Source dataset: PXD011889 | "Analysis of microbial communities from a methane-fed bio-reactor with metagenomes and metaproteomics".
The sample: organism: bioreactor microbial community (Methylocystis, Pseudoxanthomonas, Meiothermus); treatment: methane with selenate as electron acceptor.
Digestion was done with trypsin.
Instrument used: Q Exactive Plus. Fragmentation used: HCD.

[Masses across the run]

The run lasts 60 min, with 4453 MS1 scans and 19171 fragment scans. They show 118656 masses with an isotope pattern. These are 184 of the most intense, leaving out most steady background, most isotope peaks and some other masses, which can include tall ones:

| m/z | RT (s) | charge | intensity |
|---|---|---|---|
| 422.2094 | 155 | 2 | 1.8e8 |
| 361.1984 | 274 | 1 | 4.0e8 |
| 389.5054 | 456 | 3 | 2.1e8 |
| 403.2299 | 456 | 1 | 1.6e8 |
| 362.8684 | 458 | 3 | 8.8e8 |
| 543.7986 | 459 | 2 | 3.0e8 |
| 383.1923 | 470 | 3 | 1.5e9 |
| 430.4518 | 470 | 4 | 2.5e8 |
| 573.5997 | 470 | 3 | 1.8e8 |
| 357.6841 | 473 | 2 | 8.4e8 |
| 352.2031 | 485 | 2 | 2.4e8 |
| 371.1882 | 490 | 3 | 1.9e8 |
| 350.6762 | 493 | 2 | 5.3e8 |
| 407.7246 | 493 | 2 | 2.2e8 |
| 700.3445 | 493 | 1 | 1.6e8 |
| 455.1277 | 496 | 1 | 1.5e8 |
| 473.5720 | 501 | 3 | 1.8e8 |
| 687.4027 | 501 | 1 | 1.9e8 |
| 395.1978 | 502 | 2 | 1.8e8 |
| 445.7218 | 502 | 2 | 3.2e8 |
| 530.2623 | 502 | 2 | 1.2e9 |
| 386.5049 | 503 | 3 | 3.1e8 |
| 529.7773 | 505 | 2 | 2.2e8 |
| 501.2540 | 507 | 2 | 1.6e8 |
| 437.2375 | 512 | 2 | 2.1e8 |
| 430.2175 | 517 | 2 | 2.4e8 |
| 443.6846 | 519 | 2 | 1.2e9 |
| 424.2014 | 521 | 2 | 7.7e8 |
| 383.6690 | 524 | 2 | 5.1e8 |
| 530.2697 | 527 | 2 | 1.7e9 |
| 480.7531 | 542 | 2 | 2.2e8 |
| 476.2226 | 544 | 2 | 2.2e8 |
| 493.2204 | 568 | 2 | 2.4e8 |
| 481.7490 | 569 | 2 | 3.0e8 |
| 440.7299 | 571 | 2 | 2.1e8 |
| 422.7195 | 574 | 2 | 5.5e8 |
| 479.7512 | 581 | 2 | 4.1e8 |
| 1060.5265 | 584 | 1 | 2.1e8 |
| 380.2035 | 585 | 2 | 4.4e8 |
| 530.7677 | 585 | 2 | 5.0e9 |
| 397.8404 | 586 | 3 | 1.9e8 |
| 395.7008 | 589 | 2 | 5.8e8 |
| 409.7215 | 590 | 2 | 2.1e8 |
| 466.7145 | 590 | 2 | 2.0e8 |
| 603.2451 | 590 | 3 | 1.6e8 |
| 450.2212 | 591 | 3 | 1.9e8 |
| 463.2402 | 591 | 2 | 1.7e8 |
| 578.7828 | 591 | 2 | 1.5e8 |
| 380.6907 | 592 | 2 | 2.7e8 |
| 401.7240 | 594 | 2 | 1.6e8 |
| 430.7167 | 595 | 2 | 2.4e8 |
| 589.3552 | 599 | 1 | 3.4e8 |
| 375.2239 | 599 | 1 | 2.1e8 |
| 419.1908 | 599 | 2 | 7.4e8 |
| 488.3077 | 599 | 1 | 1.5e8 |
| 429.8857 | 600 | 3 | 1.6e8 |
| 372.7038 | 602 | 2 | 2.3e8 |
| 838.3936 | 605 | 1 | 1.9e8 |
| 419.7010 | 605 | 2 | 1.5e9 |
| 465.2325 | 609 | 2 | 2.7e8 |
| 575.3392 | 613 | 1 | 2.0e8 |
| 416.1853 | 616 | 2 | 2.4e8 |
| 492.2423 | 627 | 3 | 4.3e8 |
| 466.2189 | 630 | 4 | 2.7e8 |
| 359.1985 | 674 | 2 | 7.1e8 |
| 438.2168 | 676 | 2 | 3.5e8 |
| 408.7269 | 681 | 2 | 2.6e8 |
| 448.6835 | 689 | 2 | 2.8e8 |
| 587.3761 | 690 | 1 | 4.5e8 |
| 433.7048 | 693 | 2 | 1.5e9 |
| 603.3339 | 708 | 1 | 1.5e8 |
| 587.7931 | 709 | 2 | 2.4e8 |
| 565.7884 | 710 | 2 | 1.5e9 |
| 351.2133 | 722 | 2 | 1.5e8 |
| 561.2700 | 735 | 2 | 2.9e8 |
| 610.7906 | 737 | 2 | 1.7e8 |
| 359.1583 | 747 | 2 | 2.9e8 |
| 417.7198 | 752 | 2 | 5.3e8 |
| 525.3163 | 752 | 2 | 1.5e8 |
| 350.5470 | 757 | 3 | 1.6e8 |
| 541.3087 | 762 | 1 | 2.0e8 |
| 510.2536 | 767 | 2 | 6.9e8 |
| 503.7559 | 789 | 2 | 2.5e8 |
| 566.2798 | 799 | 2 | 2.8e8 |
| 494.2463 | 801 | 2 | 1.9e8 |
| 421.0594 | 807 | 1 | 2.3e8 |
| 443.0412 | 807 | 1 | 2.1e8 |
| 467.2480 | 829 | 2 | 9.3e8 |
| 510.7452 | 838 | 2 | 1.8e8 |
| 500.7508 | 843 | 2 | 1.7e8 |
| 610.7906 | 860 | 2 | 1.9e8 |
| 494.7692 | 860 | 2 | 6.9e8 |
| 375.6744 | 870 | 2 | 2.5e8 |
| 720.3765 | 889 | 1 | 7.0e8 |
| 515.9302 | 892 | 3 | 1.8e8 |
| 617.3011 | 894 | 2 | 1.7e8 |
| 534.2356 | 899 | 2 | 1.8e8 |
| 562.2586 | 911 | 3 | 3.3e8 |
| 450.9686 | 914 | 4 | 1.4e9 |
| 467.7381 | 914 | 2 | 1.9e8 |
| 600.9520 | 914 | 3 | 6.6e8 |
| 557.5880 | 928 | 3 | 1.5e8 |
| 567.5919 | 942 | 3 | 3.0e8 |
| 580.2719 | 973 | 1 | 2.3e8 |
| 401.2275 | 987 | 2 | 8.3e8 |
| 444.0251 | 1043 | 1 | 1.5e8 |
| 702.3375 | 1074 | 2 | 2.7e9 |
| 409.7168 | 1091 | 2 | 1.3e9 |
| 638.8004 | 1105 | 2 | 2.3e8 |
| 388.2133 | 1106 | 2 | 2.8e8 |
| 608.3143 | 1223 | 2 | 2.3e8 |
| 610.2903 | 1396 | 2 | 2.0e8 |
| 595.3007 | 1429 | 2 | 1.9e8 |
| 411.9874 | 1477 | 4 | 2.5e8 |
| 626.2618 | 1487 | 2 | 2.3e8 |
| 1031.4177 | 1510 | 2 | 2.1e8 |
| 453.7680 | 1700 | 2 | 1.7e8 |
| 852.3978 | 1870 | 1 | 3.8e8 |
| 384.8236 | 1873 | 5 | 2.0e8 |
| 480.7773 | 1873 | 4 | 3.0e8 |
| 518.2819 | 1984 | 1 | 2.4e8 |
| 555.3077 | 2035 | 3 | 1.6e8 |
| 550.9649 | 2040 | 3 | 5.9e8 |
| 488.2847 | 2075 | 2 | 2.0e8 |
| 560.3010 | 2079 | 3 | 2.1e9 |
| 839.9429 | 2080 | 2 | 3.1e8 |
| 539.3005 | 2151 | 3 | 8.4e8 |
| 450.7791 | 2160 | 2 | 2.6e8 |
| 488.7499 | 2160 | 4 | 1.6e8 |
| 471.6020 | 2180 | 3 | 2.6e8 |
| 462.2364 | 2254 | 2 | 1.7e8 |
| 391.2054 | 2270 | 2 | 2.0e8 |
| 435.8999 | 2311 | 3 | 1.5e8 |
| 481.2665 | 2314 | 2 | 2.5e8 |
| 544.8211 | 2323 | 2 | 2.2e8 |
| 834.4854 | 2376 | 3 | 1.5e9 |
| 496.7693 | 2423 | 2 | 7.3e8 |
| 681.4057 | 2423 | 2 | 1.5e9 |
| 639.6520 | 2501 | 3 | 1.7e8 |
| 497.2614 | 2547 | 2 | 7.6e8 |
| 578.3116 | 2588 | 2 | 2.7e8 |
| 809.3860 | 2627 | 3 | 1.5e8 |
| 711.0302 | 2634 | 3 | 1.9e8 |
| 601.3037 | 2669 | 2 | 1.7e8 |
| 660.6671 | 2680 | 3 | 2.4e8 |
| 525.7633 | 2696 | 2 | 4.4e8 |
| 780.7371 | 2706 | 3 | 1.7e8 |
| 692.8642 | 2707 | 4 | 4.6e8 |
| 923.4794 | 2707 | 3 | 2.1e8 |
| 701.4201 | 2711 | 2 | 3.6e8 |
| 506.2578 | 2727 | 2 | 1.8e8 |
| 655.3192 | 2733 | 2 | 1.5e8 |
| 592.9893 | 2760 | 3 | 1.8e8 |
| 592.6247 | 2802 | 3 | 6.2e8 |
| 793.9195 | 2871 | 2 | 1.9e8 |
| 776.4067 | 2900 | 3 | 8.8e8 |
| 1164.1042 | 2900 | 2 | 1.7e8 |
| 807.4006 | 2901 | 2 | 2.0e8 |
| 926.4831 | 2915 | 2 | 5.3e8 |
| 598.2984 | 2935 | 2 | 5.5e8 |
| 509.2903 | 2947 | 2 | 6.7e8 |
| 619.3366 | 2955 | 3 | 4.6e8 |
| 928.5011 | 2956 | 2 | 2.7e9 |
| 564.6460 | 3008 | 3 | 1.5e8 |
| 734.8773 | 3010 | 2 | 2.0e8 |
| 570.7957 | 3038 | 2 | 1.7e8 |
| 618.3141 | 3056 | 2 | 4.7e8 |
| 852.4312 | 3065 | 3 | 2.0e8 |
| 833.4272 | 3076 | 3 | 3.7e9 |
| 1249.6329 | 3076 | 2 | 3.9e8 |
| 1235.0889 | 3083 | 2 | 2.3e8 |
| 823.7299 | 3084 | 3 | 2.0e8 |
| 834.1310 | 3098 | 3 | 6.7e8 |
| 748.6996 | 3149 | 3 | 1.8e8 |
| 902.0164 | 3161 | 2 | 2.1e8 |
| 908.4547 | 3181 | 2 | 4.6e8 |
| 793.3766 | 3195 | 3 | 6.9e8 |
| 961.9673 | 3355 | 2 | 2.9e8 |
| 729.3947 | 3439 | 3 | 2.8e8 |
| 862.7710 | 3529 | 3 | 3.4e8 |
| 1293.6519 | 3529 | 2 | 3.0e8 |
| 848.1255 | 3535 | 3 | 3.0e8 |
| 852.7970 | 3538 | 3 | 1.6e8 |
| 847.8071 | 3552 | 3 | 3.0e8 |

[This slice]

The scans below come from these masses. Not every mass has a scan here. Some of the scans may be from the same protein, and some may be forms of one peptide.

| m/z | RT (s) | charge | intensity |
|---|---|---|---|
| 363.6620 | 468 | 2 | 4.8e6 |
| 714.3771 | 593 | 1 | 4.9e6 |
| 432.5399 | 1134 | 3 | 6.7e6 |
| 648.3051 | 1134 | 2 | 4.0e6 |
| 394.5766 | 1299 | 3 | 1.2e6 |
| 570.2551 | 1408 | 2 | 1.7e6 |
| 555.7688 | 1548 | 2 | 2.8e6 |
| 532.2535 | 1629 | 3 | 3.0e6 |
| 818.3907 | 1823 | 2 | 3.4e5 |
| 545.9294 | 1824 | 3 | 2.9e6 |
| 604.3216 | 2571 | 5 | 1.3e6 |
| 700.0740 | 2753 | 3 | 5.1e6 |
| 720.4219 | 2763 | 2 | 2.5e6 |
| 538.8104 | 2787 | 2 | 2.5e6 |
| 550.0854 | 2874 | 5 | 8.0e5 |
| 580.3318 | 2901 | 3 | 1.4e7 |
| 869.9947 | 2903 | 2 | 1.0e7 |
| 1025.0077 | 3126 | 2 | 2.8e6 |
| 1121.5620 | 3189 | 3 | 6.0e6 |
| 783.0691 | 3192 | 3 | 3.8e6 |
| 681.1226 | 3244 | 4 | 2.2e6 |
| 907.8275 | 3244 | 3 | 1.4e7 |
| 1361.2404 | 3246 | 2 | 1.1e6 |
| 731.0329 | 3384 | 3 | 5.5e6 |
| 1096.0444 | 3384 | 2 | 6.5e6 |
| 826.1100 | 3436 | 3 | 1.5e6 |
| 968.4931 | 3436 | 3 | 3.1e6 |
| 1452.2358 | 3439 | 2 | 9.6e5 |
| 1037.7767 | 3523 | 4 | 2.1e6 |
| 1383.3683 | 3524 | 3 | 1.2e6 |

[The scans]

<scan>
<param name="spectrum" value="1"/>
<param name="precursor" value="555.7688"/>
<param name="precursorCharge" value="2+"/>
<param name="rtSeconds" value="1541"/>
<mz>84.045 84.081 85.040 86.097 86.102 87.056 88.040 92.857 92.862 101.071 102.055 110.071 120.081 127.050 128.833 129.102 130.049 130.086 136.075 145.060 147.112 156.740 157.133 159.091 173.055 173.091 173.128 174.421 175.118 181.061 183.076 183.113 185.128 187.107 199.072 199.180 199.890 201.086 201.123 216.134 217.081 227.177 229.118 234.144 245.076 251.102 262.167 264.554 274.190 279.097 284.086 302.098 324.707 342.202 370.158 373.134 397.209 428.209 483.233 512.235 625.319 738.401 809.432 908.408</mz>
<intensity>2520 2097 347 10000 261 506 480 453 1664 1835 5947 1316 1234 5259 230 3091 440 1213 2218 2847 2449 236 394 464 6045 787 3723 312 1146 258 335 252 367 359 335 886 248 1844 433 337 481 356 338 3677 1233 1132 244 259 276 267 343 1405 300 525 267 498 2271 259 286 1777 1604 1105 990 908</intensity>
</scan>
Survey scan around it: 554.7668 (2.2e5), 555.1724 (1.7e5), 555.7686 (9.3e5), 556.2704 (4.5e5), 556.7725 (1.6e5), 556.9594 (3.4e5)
Fragment assignments: 86.097 immonium L/I, 173.055 b2, 102.055 immonium E, 234.144 y2, 129.102 y1-18, 145.060 a2, 84.045 immonium E-18, 147.112 y1, 397.209 y3, 136.075 immonium Y, 84.081 immonium K-17, 201.086 internal EA, 512.235 y4, 625.319 y5, 302.098 b3, 245.076 internal DE, 130.086 y1-17, 251.102 internal YS, 738.401 y6, 809.432 y7, 199.180 internal LI-28, 173.091 internal EA-28, 342.202 internal LID, 373.134 b4, 217.081 internal DE-28, 88.040 immonium D, 201.123 internal ID-28, 157.133 internal AL-28, 185.128 internal AL, 227.177 internal LI, 284.086 b3-18, 229.118 internal ID, 216.134 y2-18, 183.076 internal EA-18, 279.097 internal DY
Candidate sequences: {"GDEALIDYSK": "99%"}
From: Histidinol dehydrogenase (hisD, A0A9W6GTL7, Methylocystis echinoides)

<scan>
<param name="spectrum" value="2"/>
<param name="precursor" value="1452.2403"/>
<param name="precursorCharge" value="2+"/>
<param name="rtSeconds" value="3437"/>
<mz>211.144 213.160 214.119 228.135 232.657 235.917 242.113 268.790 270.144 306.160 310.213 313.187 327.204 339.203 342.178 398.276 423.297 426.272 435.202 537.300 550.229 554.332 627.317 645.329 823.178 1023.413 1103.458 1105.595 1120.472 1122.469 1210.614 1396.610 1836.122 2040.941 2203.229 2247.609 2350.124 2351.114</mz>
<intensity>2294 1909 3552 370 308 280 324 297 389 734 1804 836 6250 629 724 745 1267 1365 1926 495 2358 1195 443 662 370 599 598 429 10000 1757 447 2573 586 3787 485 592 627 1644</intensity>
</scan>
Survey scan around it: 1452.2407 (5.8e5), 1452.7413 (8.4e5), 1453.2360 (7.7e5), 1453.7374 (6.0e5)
Fragment assignments: 327.204 b3, 435.202 y3, 213.160 b2, 310.213 internal PLV, 426.272 b4, 554.332 b5, 313.187 internal VNV, 398.276 a4, 306.160 y2, 342.178 internal NVQ, 339.203 internal QPL, 537.300 b5-17
Candidate sequences: {"LVNVQPLVPVAFVDYIPPN[+0.9840]FDEEMR as its M+1 isotope": "65%", "LVNVQPLVPVAFVDYIPPNFDEEMR as its M+2 isotope": "5%", "other": "30%"}
From: Universal stress protein (LMG27198_36470, A0A9W6LTE5, Methylocystis echinoides), if the peptide is right

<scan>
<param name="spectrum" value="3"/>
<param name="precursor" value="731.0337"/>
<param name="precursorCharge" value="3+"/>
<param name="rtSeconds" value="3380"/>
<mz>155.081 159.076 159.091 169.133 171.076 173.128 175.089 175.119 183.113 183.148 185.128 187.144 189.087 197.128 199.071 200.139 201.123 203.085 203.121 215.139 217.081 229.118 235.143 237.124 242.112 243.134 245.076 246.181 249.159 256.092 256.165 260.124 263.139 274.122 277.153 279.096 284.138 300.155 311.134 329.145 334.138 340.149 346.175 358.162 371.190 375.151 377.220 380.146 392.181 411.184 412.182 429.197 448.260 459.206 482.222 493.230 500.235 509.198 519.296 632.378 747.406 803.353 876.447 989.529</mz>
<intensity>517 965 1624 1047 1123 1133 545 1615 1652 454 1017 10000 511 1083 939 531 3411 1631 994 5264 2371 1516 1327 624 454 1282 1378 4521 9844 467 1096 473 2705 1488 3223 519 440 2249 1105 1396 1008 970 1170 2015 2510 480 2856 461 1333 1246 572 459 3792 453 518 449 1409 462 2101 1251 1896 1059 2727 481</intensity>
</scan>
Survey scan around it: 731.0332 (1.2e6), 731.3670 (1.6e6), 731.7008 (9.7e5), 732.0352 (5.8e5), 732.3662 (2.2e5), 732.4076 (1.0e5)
Fragment assignments: 249.159 a2, 246.181 y2, 448.260 y4, 277.153 b2, 377.220 y3, 876.447 y8, 371.190 internal DLAA, 300.155 internal DLA, 519.296 y5, 358.162 internal LED, 747.406 y7, 274.122 internal AAM, 392.181 b3, 632.378 y6, 256.165 internal LAA, 340.149 internal LED-18, 989.529 y9, 375.151 internal DTGT, 260.124 internal TGT, 380.146 internal YDT, 429.197 internal EDLA, 242.112 internal TGT-18, 459.206 internal TLED, 493.230 b4
Candidate sequences: {"LYDTGTSTYVTLEDLAAMVK": "99%"}
From: Polyhydroxyalkanoate synthesis repressor PhaR (LMG27198_11210, A0A9W6GSC4, Methylocystis echinoides)

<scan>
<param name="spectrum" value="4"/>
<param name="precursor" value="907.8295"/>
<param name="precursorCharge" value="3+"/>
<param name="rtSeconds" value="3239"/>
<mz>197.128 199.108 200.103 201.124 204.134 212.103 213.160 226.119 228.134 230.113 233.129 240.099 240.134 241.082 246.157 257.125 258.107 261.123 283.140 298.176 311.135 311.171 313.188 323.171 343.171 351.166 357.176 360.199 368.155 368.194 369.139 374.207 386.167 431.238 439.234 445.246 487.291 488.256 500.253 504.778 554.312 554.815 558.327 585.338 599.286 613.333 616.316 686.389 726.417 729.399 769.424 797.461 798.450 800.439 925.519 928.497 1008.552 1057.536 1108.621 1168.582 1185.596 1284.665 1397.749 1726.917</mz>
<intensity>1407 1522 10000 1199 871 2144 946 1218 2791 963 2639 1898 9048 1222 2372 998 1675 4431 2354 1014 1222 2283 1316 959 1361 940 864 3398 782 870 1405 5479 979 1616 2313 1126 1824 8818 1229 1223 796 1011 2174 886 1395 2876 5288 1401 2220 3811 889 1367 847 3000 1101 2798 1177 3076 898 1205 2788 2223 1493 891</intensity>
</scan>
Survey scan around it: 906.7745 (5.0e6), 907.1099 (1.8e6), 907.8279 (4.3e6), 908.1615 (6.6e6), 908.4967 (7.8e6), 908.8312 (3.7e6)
Fragment assignments: nothing assigned
Candidate sequences: none found

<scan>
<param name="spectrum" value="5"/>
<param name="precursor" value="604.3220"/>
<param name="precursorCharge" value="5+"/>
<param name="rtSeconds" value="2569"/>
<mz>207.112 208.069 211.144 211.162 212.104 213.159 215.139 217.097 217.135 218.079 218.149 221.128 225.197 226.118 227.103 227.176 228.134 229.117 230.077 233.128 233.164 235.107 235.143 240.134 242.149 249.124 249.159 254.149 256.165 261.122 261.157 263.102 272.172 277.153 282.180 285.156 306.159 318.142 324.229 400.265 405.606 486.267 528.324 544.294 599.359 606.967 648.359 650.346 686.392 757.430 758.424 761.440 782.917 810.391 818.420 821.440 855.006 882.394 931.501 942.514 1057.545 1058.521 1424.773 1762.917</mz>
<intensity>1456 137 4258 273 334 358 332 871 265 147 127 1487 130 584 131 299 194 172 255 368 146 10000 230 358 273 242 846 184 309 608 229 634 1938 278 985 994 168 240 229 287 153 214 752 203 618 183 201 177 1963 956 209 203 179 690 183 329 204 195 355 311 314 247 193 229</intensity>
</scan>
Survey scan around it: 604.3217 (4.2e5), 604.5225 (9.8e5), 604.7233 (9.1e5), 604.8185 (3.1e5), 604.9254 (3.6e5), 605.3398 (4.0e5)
Fragment assignments: 235.107 a2, 211.144 internal PI, 686.392 y6, 272.172 y2, 282.180 internal PLA, 757.430 y7, 249.159 internal YL-28, 528.324 y4, 263.102 b2, 599.359 y5, 261.122 internal PY, 233.128 internal PY-28, 1057.545 y10, 942.514 y9, 227.176 internal IL, 400.265 y3, 277.153 internal YL, 230.077 internal DN, 318.142 internal PYG, 324.229 internal PIL, 486.267 internal LSER, 229.117 internal LD
Candidate sequences: {"DFPILSERPYGKPLAYLDNAASAQKPR": "90%"}
From: Cysteine desulfurase (EHO51_06795, A0A3G8M3C7, Methylocystis rosea)

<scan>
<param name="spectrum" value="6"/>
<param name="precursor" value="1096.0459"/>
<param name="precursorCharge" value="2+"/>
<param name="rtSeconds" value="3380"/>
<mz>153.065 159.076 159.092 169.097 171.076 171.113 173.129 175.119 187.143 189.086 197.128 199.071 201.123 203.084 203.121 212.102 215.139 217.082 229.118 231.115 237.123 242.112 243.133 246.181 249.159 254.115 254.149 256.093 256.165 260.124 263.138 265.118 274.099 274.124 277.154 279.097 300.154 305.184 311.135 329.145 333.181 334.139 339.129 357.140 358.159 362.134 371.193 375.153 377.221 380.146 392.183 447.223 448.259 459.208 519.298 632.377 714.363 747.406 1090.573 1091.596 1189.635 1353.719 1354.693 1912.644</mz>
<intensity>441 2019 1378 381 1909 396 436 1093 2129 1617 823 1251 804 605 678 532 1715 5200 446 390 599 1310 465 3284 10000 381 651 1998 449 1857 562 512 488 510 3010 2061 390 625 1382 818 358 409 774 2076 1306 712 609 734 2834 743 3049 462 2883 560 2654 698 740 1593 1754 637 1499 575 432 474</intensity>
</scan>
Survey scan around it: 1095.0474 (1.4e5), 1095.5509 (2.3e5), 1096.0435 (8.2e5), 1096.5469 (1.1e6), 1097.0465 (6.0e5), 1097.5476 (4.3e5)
Same neutral mass as scan 3, at another charge and at about the same time. Recurring here: that scan's b2, b3, y2, y3, y4, y5, y6 and y7.
Fragment assignments: 249.159 a2, 246.181 y2, 392.183 b3, 277.154 b2, 448.259 y4, 377.221 y3, 519.298 y5, 260.124 internal TGT, 1090.573 y10, 747.406 y7, 1189.635 y11, 242.112 internal TGT-18, 358.159 internal LED, 380.146 internal YDT, 375.153 internal DTGT, 362.134 internal YDT-18, 632.377 y6, 371.193 internal DLAA, 459.208 internal TLED, 274.124 internal AAM, 256.165 internal LAA, 300.154 internal DLA
Candidate sequences: {"LYDTGTSTYVTLEDLAAMVK": "99%"}
From: Polyhydroxyalkanoate synthesis repressor PhaR (LMG27198_11210, A0A9W6GSC4, Methylocystis echinoides)

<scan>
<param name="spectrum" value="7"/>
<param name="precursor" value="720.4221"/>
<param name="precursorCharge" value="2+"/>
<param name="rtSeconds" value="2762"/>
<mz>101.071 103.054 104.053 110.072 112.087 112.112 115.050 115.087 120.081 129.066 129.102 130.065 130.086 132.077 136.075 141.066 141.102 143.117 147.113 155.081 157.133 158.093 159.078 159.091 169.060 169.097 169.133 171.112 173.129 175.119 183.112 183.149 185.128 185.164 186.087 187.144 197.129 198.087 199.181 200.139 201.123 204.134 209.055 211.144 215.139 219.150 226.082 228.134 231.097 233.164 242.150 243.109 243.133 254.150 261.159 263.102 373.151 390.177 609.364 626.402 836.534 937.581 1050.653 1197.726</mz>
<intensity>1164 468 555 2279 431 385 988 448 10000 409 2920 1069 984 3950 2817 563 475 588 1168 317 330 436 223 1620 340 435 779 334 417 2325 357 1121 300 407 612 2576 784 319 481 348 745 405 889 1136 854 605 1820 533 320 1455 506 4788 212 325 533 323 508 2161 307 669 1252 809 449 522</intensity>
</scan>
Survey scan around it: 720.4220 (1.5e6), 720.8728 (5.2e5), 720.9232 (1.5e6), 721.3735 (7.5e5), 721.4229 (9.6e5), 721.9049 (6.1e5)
Fragment assignments: 120.081 immonium F, 243.109 b2, 175.119 y1, 390.177 b3, 226.082 b2-17, 836.534 y7, 101.071 immonium Q, 937.581 y8, 626.402 y5, 1197.726 y10, 373.151 b3-17, 158.093 y1-17, 112.087 immonium R-17
Candidate sequences: {"NQFITPIPLIQR": "99%"}
From: TonB-dependent receptor (EA661_05225, A0A4Q8LLE7, Pseudoxanthomonas winnipegensis)

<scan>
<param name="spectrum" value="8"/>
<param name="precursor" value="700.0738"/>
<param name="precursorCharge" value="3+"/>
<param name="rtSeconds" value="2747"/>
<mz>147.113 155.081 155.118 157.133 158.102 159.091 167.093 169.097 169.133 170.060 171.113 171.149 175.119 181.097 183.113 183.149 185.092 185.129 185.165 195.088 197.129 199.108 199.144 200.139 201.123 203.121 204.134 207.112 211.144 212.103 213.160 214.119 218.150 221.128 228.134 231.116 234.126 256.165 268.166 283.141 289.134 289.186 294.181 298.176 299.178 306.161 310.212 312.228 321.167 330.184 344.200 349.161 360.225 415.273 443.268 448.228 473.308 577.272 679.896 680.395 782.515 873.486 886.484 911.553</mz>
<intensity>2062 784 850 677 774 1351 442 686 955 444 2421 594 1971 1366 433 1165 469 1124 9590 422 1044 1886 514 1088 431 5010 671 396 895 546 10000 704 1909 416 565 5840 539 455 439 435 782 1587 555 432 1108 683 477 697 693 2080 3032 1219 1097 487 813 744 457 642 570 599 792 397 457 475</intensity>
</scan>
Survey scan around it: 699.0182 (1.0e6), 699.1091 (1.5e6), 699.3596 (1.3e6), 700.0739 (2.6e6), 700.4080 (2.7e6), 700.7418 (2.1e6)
Fragment assignments: 213.160 b2, 185.165 a2, 344.200 b3, 330.184 internal VMV, 147.113 y1, 218.150 y2, 289.186 y3, 349.161 internal PGGH, 360.225 y4, 200.139 y2-18, 443.268 b4, 782.515 y8, 448.228 internal PGGHV, 214.119 internal AAA, 577.272 internal PGGHVE, 680.395 y14^2+ iso1, 679.896 y14^2+, 212.103 internal PGG, 415.273 a4, 310.212 internal PLV, 911.553 y9, 473.308 y5, 256.165 internal LAA, 298.176 internal VPT, 201.123 y2-17
Candidate sequences: {"IVMVVPTPGGHVEPLVLAAAK": "99%"}
From: Histidinol dehydrogenase (hisD, A0A9W6GTL7, Methylocystis echinoides)

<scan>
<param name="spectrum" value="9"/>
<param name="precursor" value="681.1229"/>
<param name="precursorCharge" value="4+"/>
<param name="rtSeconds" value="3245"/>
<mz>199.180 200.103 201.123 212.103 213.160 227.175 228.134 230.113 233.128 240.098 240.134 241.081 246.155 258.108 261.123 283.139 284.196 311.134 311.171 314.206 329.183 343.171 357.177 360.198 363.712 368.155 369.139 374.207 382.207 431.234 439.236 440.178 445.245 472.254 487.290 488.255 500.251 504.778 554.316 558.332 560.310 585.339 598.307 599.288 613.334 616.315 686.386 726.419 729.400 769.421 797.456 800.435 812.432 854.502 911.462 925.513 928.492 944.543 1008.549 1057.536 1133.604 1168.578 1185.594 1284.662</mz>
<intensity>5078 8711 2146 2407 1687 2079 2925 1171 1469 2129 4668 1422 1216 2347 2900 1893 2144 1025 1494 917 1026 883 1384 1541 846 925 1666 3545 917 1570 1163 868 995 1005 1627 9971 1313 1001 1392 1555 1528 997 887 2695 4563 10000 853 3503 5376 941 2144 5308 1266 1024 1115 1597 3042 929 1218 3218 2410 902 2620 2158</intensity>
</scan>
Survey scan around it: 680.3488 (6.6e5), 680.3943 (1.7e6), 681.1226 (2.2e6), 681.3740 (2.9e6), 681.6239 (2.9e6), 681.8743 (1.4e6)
Fragment assignments: nothing assigned
Candidate sequences: not identified

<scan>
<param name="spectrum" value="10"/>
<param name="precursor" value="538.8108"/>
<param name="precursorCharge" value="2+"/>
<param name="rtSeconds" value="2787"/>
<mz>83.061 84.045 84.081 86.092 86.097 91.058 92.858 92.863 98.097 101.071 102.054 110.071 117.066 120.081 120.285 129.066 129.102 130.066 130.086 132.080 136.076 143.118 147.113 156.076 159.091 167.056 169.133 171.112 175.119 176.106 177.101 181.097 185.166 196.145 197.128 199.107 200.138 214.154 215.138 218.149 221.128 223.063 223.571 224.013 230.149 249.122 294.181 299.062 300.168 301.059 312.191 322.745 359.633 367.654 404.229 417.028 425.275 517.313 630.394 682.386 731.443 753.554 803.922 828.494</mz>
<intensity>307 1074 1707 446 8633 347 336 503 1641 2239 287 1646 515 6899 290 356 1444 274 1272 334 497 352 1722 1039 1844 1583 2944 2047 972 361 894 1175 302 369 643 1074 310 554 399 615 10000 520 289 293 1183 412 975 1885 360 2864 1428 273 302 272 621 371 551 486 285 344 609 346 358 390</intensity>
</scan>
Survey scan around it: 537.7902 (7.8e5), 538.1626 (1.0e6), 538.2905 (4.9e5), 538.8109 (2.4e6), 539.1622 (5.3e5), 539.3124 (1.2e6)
Fragment assignments: 221.128 a2, 86.097 immonium L/I, 120.081 immonium F, 171.112 internal PT-28, 159.091 immonium W, 147.113 y1, 84.081 immonium K-17, 129.102 y1-18, 312.191 internal PTL, 130.086 y1-17, 181.097 internal PT-18, 199.107 internal PT, 294.181 internal PTL-18, 197.128 internal TL-18, 404.229 y3, 218.149 y2, 731.443 y6, 425.275 internal PTLL, 517.313 y4, 249.122 b2, 215.138 internal TL, 828.494 y7, 300.168 internal LW, 682.386 internal PTLLWA, 200.138 y2-18, 630.394 y5
Candidate sequences: {"TFPTLLWAK": "99%"}
From: LemA family protein (LMG27198_11350, A0A9W6GSA1, Methylocystis echinoides)

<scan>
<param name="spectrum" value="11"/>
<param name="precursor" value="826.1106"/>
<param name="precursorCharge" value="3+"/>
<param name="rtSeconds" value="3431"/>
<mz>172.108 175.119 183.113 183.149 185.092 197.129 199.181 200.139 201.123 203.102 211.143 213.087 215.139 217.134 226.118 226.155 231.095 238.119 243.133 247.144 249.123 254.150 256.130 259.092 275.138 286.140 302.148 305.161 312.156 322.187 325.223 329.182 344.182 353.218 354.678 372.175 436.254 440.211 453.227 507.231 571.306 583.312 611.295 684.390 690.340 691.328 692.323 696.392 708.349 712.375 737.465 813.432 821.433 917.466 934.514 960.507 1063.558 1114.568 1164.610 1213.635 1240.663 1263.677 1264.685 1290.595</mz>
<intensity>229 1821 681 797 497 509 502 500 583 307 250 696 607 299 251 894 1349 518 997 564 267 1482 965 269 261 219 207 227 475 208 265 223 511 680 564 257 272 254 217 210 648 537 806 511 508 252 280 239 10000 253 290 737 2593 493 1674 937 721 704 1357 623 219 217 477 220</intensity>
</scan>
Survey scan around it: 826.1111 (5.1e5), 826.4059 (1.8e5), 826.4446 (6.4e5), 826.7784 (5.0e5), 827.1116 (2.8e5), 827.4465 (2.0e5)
Fragment assignments: 708.349 y6, 821.433 y7, 175.119 y1, 934.514 y8, 254.150 internal PGV, 1164.610 y10, 231.095 internal TE, 243.133 internal EL, 256.130 internal PSA, 960.507 b8, 611.295 y5, 183.149 internal LP-28, 813.432 b7, 1063.558 y9, 1114.568 b10, 213.087 internal TE-18, 183.113 b2-17, 353.218 internal PGVV, 571.306 b5, 1213.635 b11, 215.139 internal EL-28, 201.123 internal VT, 354.678 y6^2+, 238.119 internal PSA-18, 684.390 b6, 344.182 internal TEL, 690.340 y6-18, 200.139 b2, 185.092 internal PS, 312.156 b3-17, 203.102 internal TE-28, 259.092 internal EE, 372.175 internal EEL, 440.211 b4-18, 691.328 y6-17, 211.143 internal LP, 305.161 y2-17, 329.182 b3, 453.227 y3, 1263.677 y11, 507.231 y4-17, 322.187 y2, 302.148 internal FPG
Candidate sequences: {"AKEELLEFPGVVTELLPSAMFR": "99%"}
From: Translation initiation factor IF-1 (infA, A0A3G8M4T0, Methylocystis rosea)

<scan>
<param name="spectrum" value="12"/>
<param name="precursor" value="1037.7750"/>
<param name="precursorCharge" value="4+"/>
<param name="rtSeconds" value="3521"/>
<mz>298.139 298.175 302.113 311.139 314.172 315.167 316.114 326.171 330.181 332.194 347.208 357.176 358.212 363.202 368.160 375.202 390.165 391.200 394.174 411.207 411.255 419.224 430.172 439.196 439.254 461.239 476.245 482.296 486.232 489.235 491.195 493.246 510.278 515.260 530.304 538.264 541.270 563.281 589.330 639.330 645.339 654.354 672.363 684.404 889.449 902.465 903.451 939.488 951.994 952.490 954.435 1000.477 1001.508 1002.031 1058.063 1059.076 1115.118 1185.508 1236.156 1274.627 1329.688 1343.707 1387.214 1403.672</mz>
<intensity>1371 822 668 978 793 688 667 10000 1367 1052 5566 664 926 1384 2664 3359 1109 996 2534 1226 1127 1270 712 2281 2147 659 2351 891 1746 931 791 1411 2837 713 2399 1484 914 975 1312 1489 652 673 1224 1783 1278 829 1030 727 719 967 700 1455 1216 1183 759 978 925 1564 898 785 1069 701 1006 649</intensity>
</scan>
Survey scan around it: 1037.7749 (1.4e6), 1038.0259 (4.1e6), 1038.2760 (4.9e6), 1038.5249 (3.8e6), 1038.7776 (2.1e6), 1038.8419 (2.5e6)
Fragment assignments: 326.171 internal PEV, 347.208 a4, 375.202 b4, 510.278 y10-18^2+, 476.245 y5, 439.254 internal PEVL, 684.404 y7-18, 639.330 internal PEVLAE, 538.264 b5, 589.330 y6, 419.224 y4, 390.165 internal YPE, 332.194 y3, 391.200 internal GAVY, 952.490 y18^2+ iso1, 489.235 internal VYPE, 1236.156 y24^2+, 902.465 y17^2+, 314.172 internal LAE, 1058.063 y20^2+, 951.994 y18^2+, 430.172 internal DWGA, 315.167 y3-17, 316.114 internal AED, 357.176 internal GADL
Candidate sequences: {"FGAVYPEVLAEAEDWGADLLVVGSHRPTMATYLLGSNAK": "90%"}
From: Universal stress protein (LMG27198_36470, A0A9W6LTE5, Methylocystis echinoides)

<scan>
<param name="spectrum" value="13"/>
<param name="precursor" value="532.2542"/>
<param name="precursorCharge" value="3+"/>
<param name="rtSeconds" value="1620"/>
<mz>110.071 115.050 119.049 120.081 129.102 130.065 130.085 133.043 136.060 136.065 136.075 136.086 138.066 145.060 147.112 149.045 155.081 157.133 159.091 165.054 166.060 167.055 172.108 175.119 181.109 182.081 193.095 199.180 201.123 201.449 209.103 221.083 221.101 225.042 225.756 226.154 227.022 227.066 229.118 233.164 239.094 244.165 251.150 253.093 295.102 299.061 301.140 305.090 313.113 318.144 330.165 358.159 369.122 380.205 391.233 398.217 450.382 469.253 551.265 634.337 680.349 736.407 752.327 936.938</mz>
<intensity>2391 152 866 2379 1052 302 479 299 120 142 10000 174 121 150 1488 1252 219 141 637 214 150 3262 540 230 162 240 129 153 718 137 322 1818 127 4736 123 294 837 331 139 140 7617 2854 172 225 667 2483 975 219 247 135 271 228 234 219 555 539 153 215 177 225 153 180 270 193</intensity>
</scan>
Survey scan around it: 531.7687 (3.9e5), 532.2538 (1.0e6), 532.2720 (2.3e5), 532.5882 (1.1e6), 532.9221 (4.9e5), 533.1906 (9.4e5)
Fragment assignments: 136.075 immonium Y, 244.165 y2, 110.071 immonium H, 120.081 immonium F, 147.112 y1, 129.102 y1-18, 391.233 y3, 398.217 b3, 130.085 y1-17, 133.043 immonium C(cam), 226.154 y2-18, 305.090 internal GSC[+57.0215], 380.205 b3-18, 469.253 b4, 551.265 y4, 680.349 b7, 233.164 a2, 318.144 internal PGY
Candidate sequences: {"FLHAGPGYGGSC[+57.0215]FPK": "98%"}
From: UDP-glucose 6-dehydrogenase (ugdH, A0A9W6LQQ2, Methylocystis echinoides)

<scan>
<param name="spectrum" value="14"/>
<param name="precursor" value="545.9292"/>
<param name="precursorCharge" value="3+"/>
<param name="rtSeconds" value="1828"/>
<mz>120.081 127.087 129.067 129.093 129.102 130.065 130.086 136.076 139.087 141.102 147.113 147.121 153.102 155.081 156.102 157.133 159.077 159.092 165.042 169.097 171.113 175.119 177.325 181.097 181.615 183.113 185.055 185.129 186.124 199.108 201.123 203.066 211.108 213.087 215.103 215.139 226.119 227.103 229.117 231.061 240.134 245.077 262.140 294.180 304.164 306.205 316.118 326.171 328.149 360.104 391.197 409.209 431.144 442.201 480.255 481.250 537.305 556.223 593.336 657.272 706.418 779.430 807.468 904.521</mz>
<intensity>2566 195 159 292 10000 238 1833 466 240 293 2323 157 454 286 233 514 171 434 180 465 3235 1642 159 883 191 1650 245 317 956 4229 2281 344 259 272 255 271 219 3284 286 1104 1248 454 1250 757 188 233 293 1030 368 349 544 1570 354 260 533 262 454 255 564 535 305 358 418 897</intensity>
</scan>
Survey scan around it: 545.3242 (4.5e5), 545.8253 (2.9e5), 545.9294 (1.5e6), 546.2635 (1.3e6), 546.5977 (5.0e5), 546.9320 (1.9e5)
Fragment assignments: 129.102 y1-18, 199.108 b2, 171.113 a2, 120.081 immonium F, 147.113 y1, 130.086 y1-17, 409.209 y3, 262.140 y2, 326.171 internal PEV, 181.097 b2-18, 391.197 y3-18, 657.272 b6, 537.305 y4, 328.149 b3, 779.430 y6, 431.144 internal DDEA, 360.104 internal DDE, 481.250 y8-18^2+, 556.223 internal PEVDD
Candidate sequences: {"TPEVDDEALEKFDK": "95%"}
From: Beta-lactoglobulin (LGB, P02754, Bos taurus), a common contaminant

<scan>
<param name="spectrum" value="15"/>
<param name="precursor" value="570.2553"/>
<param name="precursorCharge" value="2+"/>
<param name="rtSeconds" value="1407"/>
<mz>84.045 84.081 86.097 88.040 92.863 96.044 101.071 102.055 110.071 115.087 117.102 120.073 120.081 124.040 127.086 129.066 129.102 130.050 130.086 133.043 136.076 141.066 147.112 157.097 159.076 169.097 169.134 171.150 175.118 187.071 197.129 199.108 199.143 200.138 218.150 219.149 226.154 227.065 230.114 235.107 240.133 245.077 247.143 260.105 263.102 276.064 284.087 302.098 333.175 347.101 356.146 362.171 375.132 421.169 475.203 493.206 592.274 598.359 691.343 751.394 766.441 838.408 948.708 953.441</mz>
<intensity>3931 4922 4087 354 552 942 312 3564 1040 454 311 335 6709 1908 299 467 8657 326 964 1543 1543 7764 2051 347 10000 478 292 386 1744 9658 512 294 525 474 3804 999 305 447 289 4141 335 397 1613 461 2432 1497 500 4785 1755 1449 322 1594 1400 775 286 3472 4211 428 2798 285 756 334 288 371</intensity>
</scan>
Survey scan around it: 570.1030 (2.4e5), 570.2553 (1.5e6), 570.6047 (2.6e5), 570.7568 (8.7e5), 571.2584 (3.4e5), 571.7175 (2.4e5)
Fragment assignments: 159.076 a2, 187.071 b2, 129.102 y1-18, 120.081 immonium F, 84.081 immonium K-17, 302.098 b3, 592.274 y5, 235.107 internal DF-28, 84.045 immonium E-18, 218.150 y2, 102.055 immonium E, 493.206 y4, 691.343 y6, 263.102 internal DF, 147.112 y1, 333.175 y3, 247.143 internal FV, 362.171 internal DFV, 133.043 immonium C(cam), 276.064 internal C[+57.0215]D, 347.101 internal C[+57.0215]DA, 375.132 internal VC[+57.0215]D, 219.149 internal FV-28, 130.086 y1-17, 199.143 internal VV, 284.087 b3-18, 200.138 y2-18, 260.105 internal VC[+57.0215], 227.065 internal ED-18, 245.077 internal ED, 171.150 internal VV-28, 953.441 y8, 88.040 immonium D, 838.408 y7
Candidate sequences: {"GEDFVVC[+57.0215]DAK": "99%"}
From: Polyhydroxyalkanoate synthesis repressor PhaR (LMG27198_11210, A0A9W6GSC4, Methylocystis echinoides)

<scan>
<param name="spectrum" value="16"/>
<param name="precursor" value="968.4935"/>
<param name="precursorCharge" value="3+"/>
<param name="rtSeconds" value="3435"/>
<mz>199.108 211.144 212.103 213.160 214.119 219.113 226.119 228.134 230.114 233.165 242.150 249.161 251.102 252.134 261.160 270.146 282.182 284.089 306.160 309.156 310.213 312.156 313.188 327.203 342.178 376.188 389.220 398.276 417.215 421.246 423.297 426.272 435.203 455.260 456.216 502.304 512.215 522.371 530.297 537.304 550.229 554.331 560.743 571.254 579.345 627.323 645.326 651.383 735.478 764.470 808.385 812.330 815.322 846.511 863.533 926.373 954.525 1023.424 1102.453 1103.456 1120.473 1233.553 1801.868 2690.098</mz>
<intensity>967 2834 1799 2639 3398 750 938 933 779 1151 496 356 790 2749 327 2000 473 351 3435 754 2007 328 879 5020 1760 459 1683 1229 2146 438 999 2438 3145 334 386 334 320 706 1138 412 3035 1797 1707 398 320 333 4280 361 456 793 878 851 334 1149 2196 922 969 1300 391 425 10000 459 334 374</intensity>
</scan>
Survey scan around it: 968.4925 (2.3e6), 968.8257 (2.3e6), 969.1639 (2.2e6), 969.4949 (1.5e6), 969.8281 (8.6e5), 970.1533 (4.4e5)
Fragment assignments: 327.203 b3, 306.160 y2, 435.203 y3, 213.160 b2, 426.272 b4, 863.533 b8, 310.213 internal PLV, 554.331 b5, 342.178 internal NVQ, 398.276 a4, 846.511 b8-17, 313.188 internal VNV, 764.470 b7, 537.304 b5-17, 651.383 b6
Candidate sequences: {"LVNVQPLVPVAFVDYIPPN[+0.9840]FDEEMR as its M+1 isotope": "85%", "LVNVQPLVPVAFVDYIPPNFDEEMR as its M+2 isotope": "5%"}
From: Universal stress protein (LMG27198_36470, A0A9W6LTE5, Methylocystis echinoides)

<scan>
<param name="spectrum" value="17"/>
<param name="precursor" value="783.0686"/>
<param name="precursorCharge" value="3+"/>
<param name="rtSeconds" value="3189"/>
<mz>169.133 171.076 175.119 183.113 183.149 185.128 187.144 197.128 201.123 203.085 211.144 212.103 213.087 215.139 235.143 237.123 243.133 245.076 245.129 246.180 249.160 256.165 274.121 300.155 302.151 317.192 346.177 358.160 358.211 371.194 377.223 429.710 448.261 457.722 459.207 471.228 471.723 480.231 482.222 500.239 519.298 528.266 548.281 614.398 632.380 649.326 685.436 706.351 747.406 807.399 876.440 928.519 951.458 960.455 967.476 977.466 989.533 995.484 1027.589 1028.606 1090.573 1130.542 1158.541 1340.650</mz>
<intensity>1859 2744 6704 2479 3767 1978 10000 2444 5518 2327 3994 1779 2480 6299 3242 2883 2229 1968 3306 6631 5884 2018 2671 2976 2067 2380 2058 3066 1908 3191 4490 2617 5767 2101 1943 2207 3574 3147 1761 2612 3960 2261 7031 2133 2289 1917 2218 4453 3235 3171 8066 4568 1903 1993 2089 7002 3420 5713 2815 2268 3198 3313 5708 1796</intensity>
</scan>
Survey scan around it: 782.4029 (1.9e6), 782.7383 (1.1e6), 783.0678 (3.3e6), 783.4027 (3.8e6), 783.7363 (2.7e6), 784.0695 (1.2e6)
Relative to scan 3, this peptide measures about 156.10 Da heavier. Shared peaks include that scan's y2, y3, y4, y5, y6, y7, y8 and y9. Shifted by that mass: scan 3's b3 to 548.281 (b4 here), b4 to 649.326 (b5 here).
Fragment assignments: 876.440 y8, 548.281 b4, 977.466 b9-18, 246.180 y2, 448.261 y4, 995.484 b9, 1158.541 b10, 377.223 y3, 706.351 b6, 519.298 y5, 989.533 y9, 1130.542 a10, 747.406 y7, 1090.573 y10, 371.194 internal DLAA, 807.399 b7, 358.160 internal LED, 300.155 internal DLA, 274.121 internal AAM, 632.380 y6, 302.151 internal AMV, 256.165 internal LAA, 459.207 internal TLED, 649.326 b5, 1340.650 b12-18
Candidate sequences: {"RLYDTGTSTYVTLEDLAAMVK": "99%"}
From: Polyhydroxyalkanoate synthesis repressor PhaR (LMG27198_11210, A0A9W6GSC4, Methylocystis echinoides)

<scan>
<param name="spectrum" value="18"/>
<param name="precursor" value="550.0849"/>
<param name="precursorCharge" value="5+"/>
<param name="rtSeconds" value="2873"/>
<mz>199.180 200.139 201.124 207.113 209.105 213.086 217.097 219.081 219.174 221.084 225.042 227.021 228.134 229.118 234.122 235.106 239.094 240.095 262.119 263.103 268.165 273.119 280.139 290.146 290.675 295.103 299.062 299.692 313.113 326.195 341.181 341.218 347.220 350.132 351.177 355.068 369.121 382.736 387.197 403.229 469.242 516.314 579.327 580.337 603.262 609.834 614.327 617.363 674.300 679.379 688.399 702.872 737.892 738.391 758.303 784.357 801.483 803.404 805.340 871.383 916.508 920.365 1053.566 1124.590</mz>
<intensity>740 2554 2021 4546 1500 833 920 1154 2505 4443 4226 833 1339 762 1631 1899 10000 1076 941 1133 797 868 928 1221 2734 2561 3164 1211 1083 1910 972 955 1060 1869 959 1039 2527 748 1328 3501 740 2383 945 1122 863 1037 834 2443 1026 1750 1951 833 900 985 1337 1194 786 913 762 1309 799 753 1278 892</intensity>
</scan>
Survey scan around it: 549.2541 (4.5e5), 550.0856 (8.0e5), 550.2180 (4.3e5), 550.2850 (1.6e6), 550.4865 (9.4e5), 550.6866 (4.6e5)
Fragment assignments: nothing assigned
Candidate sequences: unknown

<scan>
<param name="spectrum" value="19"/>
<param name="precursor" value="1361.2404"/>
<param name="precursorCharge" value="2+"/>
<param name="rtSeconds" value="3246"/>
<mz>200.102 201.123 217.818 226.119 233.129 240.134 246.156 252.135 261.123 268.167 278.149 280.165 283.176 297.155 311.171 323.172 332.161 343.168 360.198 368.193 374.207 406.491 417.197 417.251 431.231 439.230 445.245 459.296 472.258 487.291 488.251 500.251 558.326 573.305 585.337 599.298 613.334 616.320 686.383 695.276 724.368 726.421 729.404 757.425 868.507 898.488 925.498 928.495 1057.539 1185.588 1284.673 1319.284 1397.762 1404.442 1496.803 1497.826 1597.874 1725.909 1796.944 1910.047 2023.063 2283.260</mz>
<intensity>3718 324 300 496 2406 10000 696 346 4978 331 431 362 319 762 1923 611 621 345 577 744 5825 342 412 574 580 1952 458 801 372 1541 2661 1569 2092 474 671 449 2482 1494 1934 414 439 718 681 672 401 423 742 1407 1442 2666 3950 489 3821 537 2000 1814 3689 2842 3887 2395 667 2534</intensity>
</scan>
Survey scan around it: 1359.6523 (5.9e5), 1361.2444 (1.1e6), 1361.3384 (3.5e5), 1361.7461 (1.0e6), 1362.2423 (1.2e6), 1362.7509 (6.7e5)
Fragment assignments: nothing assigned
Candidate sequences: unknown

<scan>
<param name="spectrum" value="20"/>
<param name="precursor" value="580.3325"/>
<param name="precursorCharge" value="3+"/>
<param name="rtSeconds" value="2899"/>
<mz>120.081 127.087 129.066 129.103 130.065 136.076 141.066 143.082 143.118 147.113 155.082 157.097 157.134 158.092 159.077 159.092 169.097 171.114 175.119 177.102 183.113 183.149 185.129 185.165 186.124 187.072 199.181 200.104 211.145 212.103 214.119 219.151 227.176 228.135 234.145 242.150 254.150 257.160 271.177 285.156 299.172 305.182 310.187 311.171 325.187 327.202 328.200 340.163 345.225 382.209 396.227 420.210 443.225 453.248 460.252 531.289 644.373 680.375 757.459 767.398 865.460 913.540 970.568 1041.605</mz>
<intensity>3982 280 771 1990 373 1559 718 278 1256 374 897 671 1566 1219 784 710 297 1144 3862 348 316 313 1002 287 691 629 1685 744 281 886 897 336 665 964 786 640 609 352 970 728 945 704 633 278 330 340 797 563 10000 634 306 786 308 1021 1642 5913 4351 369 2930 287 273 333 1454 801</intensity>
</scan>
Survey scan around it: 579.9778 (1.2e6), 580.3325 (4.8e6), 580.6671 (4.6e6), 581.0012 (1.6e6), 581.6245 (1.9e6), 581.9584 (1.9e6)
Fragment assignments: 345.225 y3, 531.289 y5, 644.373 y6, 175.119 y1, 757.459 y7, 129.103 internal GV-28, 199.181 internal LL-28, 460.252 y4, 157.134 internal AL-28, 970.568 y10, 143.118 internal LG-28, 158.092 y1-17, 171.114 internal LG, 453.248 b6-18, 185.129 internal AL, 271.177 y2-17, 228.135 internal AGV, 299.172 b4, 214.119 internal GGV, 1041.605 y11, 328.200 y3-17, 159.077 internal GT, 129.066 b2, 200.104 internal AAG, 285.156 internal GVAG, 141.066 internal GT-18, 157.097 internal GV, 227.176 internal LL, 242.150 b3, 382.209 b5-18, 187.072 internal AD, 680.375 b9-18, 327.202 internal GGVL, 913.540 y9, 443.225 y4-17, 143.082 internal AA, 865.460 b12-18
Candidate sequences: {"GALGTAAGVAGGVLLADGIR": "99%"}
From: DUF2076 domain-containing protein (EHO51_07965, A0A3G8M6B8, Methylocystis rosea)

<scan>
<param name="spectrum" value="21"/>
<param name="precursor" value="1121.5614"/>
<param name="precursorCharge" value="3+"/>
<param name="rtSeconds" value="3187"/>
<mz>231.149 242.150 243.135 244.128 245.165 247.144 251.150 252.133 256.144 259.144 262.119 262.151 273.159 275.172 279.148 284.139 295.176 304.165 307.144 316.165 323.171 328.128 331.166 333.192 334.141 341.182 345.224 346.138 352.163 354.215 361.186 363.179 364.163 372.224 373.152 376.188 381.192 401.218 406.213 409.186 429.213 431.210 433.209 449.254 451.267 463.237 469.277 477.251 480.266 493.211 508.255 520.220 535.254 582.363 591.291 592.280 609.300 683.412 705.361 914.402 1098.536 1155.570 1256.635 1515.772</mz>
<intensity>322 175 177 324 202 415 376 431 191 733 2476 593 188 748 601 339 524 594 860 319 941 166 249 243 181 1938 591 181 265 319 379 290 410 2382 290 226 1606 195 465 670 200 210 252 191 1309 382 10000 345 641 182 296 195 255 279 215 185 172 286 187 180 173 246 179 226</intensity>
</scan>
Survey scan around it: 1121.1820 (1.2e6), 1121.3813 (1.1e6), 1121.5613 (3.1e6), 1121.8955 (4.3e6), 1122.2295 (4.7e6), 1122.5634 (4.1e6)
Fragment assignments: 469.277 y5, 262.119 b3, 372.224 y4, 381.192 a4, 323.171 internal PPGA, 275.172 y3, 409.186 b4, 304.165 internal GFV, 252.133 internal PPG, 247.144 internal FV, 251.150 internal LH, 354.215 y4-18, 508.255 b5, 683.412 y7, 582.363 y6, 352.163 internal FGF, 433.209 internal GFVE, 376.188 internal FVE, 1515.772 y16, 334.141 internal DAF, 243.135 internal EL, 242.150 internal IGA
Candidate sequences: {"GFGFVELAN[+0.9840]GTGDAFLHIGAVQAAGYDTLPPGAK": "85%", "other": "15%"}
From: Cold shock domain-containing protein (EHO51_06875, A0A3G8M434, Methylocystis rosea)

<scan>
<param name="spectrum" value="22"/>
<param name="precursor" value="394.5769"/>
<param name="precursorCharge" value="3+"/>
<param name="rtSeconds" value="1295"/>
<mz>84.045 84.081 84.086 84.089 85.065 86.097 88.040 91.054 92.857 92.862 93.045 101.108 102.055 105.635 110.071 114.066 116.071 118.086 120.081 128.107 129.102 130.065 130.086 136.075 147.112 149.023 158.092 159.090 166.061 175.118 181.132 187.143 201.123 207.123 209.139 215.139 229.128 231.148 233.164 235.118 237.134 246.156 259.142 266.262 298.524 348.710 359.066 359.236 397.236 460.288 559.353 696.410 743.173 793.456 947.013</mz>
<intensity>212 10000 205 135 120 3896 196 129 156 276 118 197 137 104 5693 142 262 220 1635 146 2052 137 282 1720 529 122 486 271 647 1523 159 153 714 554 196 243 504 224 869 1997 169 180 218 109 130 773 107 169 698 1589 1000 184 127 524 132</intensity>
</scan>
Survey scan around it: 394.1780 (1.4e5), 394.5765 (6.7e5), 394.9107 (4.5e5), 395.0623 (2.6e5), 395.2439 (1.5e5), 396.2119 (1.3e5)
Fragment assignments: 84.081 immonium K-17, 110.071 immonium H, 86.097 immonium L/I, 235.118 internal PH, 120.081 immonium F, 460.288 y4, 175.118 y1, 559.353 y5, 348.710 y6^2+, 201.123 internal VT, 397.236 y7^2+, 207.123 internal PH-28, 793.456 y7, 229.128 y2-17, 158.092 y1-17, 215.139 internal TL, 259.142 b2-17, 101.108 a1, 209.139 internal HV-28, 696.410 y6, 246.156 y2, 359.236 y3, 237.134 internal HV, 187.143 internal TL-28
Candidate sequences: {"KFIPHVTLAR": "99%"}
From: RNA 2',3'-cyclic phosphodiesterase (thpR, A0A3G8M4X6, Methylocystis rosea)

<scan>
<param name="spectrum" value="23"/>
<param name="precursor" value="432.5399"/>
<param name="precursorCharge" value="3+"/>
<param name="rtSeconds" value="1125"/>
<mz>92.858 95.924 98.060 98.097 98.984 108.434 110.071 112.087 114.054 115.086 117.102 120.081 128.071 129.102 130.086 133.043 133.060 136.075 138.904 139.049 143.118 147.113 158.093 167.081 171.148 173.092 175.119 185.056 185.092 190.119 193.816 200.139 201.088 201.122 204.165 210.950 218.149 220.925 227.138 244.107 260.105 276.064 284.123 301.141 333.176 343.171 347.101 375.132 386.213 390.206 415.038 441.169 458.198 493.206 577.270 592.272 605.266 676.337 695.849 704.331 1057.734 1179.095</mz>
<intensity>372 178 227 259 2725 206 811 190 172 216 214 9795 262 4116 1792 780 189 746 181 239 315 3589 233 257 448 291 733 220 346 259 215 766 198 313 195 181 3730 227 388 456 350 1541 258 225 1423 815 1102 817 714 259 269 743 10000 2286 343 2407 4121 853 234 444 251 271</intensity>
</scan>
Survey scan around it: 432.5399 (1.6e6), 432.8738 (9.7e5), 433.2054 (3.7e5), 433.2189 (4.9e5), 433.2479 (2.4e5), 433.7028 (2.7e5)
Compared with scan 15, the neutral mass is about 156.10 Da heavier. The peaks in common include that scan's y1, y2, y3, y4 and y5. Shifted by that mass: that scan's b2 to 343.171 (b3 here), b3 to 458.198 (b4 here).
Fragment assignments: 458.198 b4, 120.081 immonium F, 605.266 b5, 129.102 y1-18, 218.149 y2, 147.113 y1, 592.272 y5, 493.206 y4, 130.086 y1-17, 276.064 internal C[+57.0215]D, 333.176 y3, 347.101 internal C[+57.0215]DA, 676.337 a6, 375.132 internal VC[+57.0215]D, 343.171 b3, 133.043 immonium C(cam), 200.139 y2-18, 441.169 b4-17, 704.331 b6, 260.105 internal VC[+57.0215], 577.270 a5, 201.122 y2-17, 112.087 immonium R-17
Candidate sequences: {"RGEDFVVC[+57.0215]DAK": "99%"}
From: Polyhydroxyalkanoate synthesis repressor PhaR (LMG27198_11210, A0A9W6GSC4, Methylocystis echinoides)

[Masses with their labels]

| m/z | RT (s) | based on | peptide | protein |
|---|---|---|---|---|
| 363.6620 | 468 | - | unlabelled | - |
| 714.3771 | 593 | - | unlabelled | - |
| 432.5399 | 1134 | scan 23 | RGEDFVVC[+57.0215]DAK | Polyhydroxyalkanoate synthesis repressor PhaR (A0A9W6GSC4) |
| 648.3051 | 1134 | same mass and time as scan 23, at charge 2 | RGEDFVVC[+57.0215]DAK | Polyhydroxyalkanoate synthesis repressor PhaR (A0A9W6GSC4) |
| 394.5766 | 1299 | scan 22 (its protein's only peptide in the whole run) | KFIPHVTLAR | thpR (rests on one peptide) |
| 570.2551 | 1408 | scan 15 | GEDFVVC[+57.0215]DAK | Polyhydroxyalkanoate synthesis repressor PhaR (A0A9W6GSC4) |
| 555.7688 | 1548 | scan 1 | GDEALIDYSK | hisD |
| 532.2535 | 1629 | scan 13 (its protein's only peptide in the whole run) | FLHAGPGYGGSC[+57.0215]FPK | ugdH (rests on one peptide) |
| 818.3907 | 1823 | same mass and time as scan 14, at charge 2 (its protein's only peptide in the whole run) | TPEVDDEALEKFDK | LGB of Bos taurus, a contaminant (rests on one peptide) |
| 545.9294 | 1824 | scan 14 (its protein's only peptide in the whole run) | TPEVDDEALEKFDK | LGB of Bos taurus, a contaminant (rests on one peptide) |
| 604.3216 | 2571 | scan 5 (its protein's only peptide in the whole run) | DFPILSERPYGKPLAYLDNAASAQKPR | Cysteine desulfurase (A0A3G8M3C7) (rests on one peptide) |
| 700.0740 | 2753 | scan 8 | IVMVVPTPGGHVEPLVLAAAK | hisD |
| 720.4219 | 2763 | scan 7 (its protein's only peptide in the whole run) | NQFITPIPLIQR | TonB-dependent receptor (A0A4Q8LLE7) (rests on one peptide) |
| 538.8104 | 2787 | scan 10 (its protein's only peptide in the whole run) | TFPTLLWAK | LemA family protein (A0A9W6GSA1) (rests on one peptide) |
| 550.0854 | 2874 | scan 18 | unlabelled | - |
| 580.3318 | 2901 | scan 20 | GALGTAAGVAGGVLLADGIR | DUF2076 domain-containing protein (A0A3G8M6B8) |
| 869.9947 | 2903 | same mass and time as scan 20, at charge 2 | GALGTAAGVAGGVLLADGIR | DUF2076 domain-containing protein (A0A3G8M6B8) |
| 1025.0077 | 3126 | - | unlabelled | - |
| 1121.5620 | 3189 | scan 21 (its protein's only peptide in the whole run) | GFGFVELAN[+0.9840]GTGDAFLHIGAVQAAGYDTLPPGAK | Cold shock domain-containing protein (A0A3G8M434) (rests on one peptide) |
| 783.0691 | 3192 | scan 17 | RLYDTGTSTYVTLEDLAAMVK | Polyhydroxyalkanoate synthesis repressor PhaR (A0A9W6GSC4) |
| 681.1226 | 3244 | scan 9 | unlabelled | - |
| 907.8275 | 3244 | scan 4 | unlabelled | - |
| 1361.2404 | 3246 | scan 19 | unlabelled | - |
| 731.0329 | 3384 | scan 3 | LYDTGTSTYVTLEDLAAMVK | Polyhydroxyalkanoate synthesis repressor PhaR (A0A9W6GSC4) |
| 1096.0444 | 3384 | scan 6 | LYDTGTSTYVTLEDLAAMVK | Polyhydroxyalkanoate synthesis repressor PhaR (A0A9W6GSC4) |
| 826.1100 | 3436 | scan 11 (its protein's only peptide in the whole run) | AKEELLEFPGVVTELLPSAMFR | infA (rests on one peptide) |
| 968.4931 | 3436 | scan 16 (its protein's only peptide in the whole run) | LVNVQPLVPVAFVDYIPPN[+0.9840]FDEEMR as its M+1 isotope | Universal stress protein (A0A9W6LTE5) (rests on one peptide) |
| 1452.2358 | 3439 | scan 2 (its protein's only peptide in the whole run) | LVNVQPLVPVAFVDYIPPN[+0.9840]FDEEMR as its M+1 isotope (uncertain) | Universal stress protein (A0A9W6LTE5), if the peptide is right (rests on one peptide) |
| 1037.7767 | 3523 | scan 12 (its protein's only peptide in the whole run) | FGAVYPEVLAEAEDWGADLLVVGSHRPTMATYLLGSNAK | Universal stress protein (A0A9W6LTE5) (rests on one peptide) |
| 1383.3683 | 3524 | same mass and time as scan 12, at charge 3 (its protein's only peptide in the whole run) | FGAVYPEVLAEAEDWGADLLVVGSHRPTMATYLLGSNAK | Universal stress protein (A0A9W6LTE5) (rests on one peptide) |

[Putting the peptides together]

- Scans 1 and 8: 2 peptides of Histidinol dehydrogenase (hisD, A0A9W6GTL7, Methylocystis echinoides). These scans cover residues 45-54 and 157-177 of its 433 residues.
- Scans 3, 6, 15, 17 and 23: 4 peptides of Polyhydroxyalkanoate synthesis repressor PhaR (LMG27198_11210, A0A9W6GSC4, Methylocystis echinoides). These scans cover residues 17-48 of its 207 residues.
- Scans 12 and 16: 2 peptides of Universal stress protein (LMG27198_36470, A0A9W6LTE5, Methylocystis echinoides). These scans cover residues 37-61 and 88-126 of its 141 residues. Scan 2 may belong here too.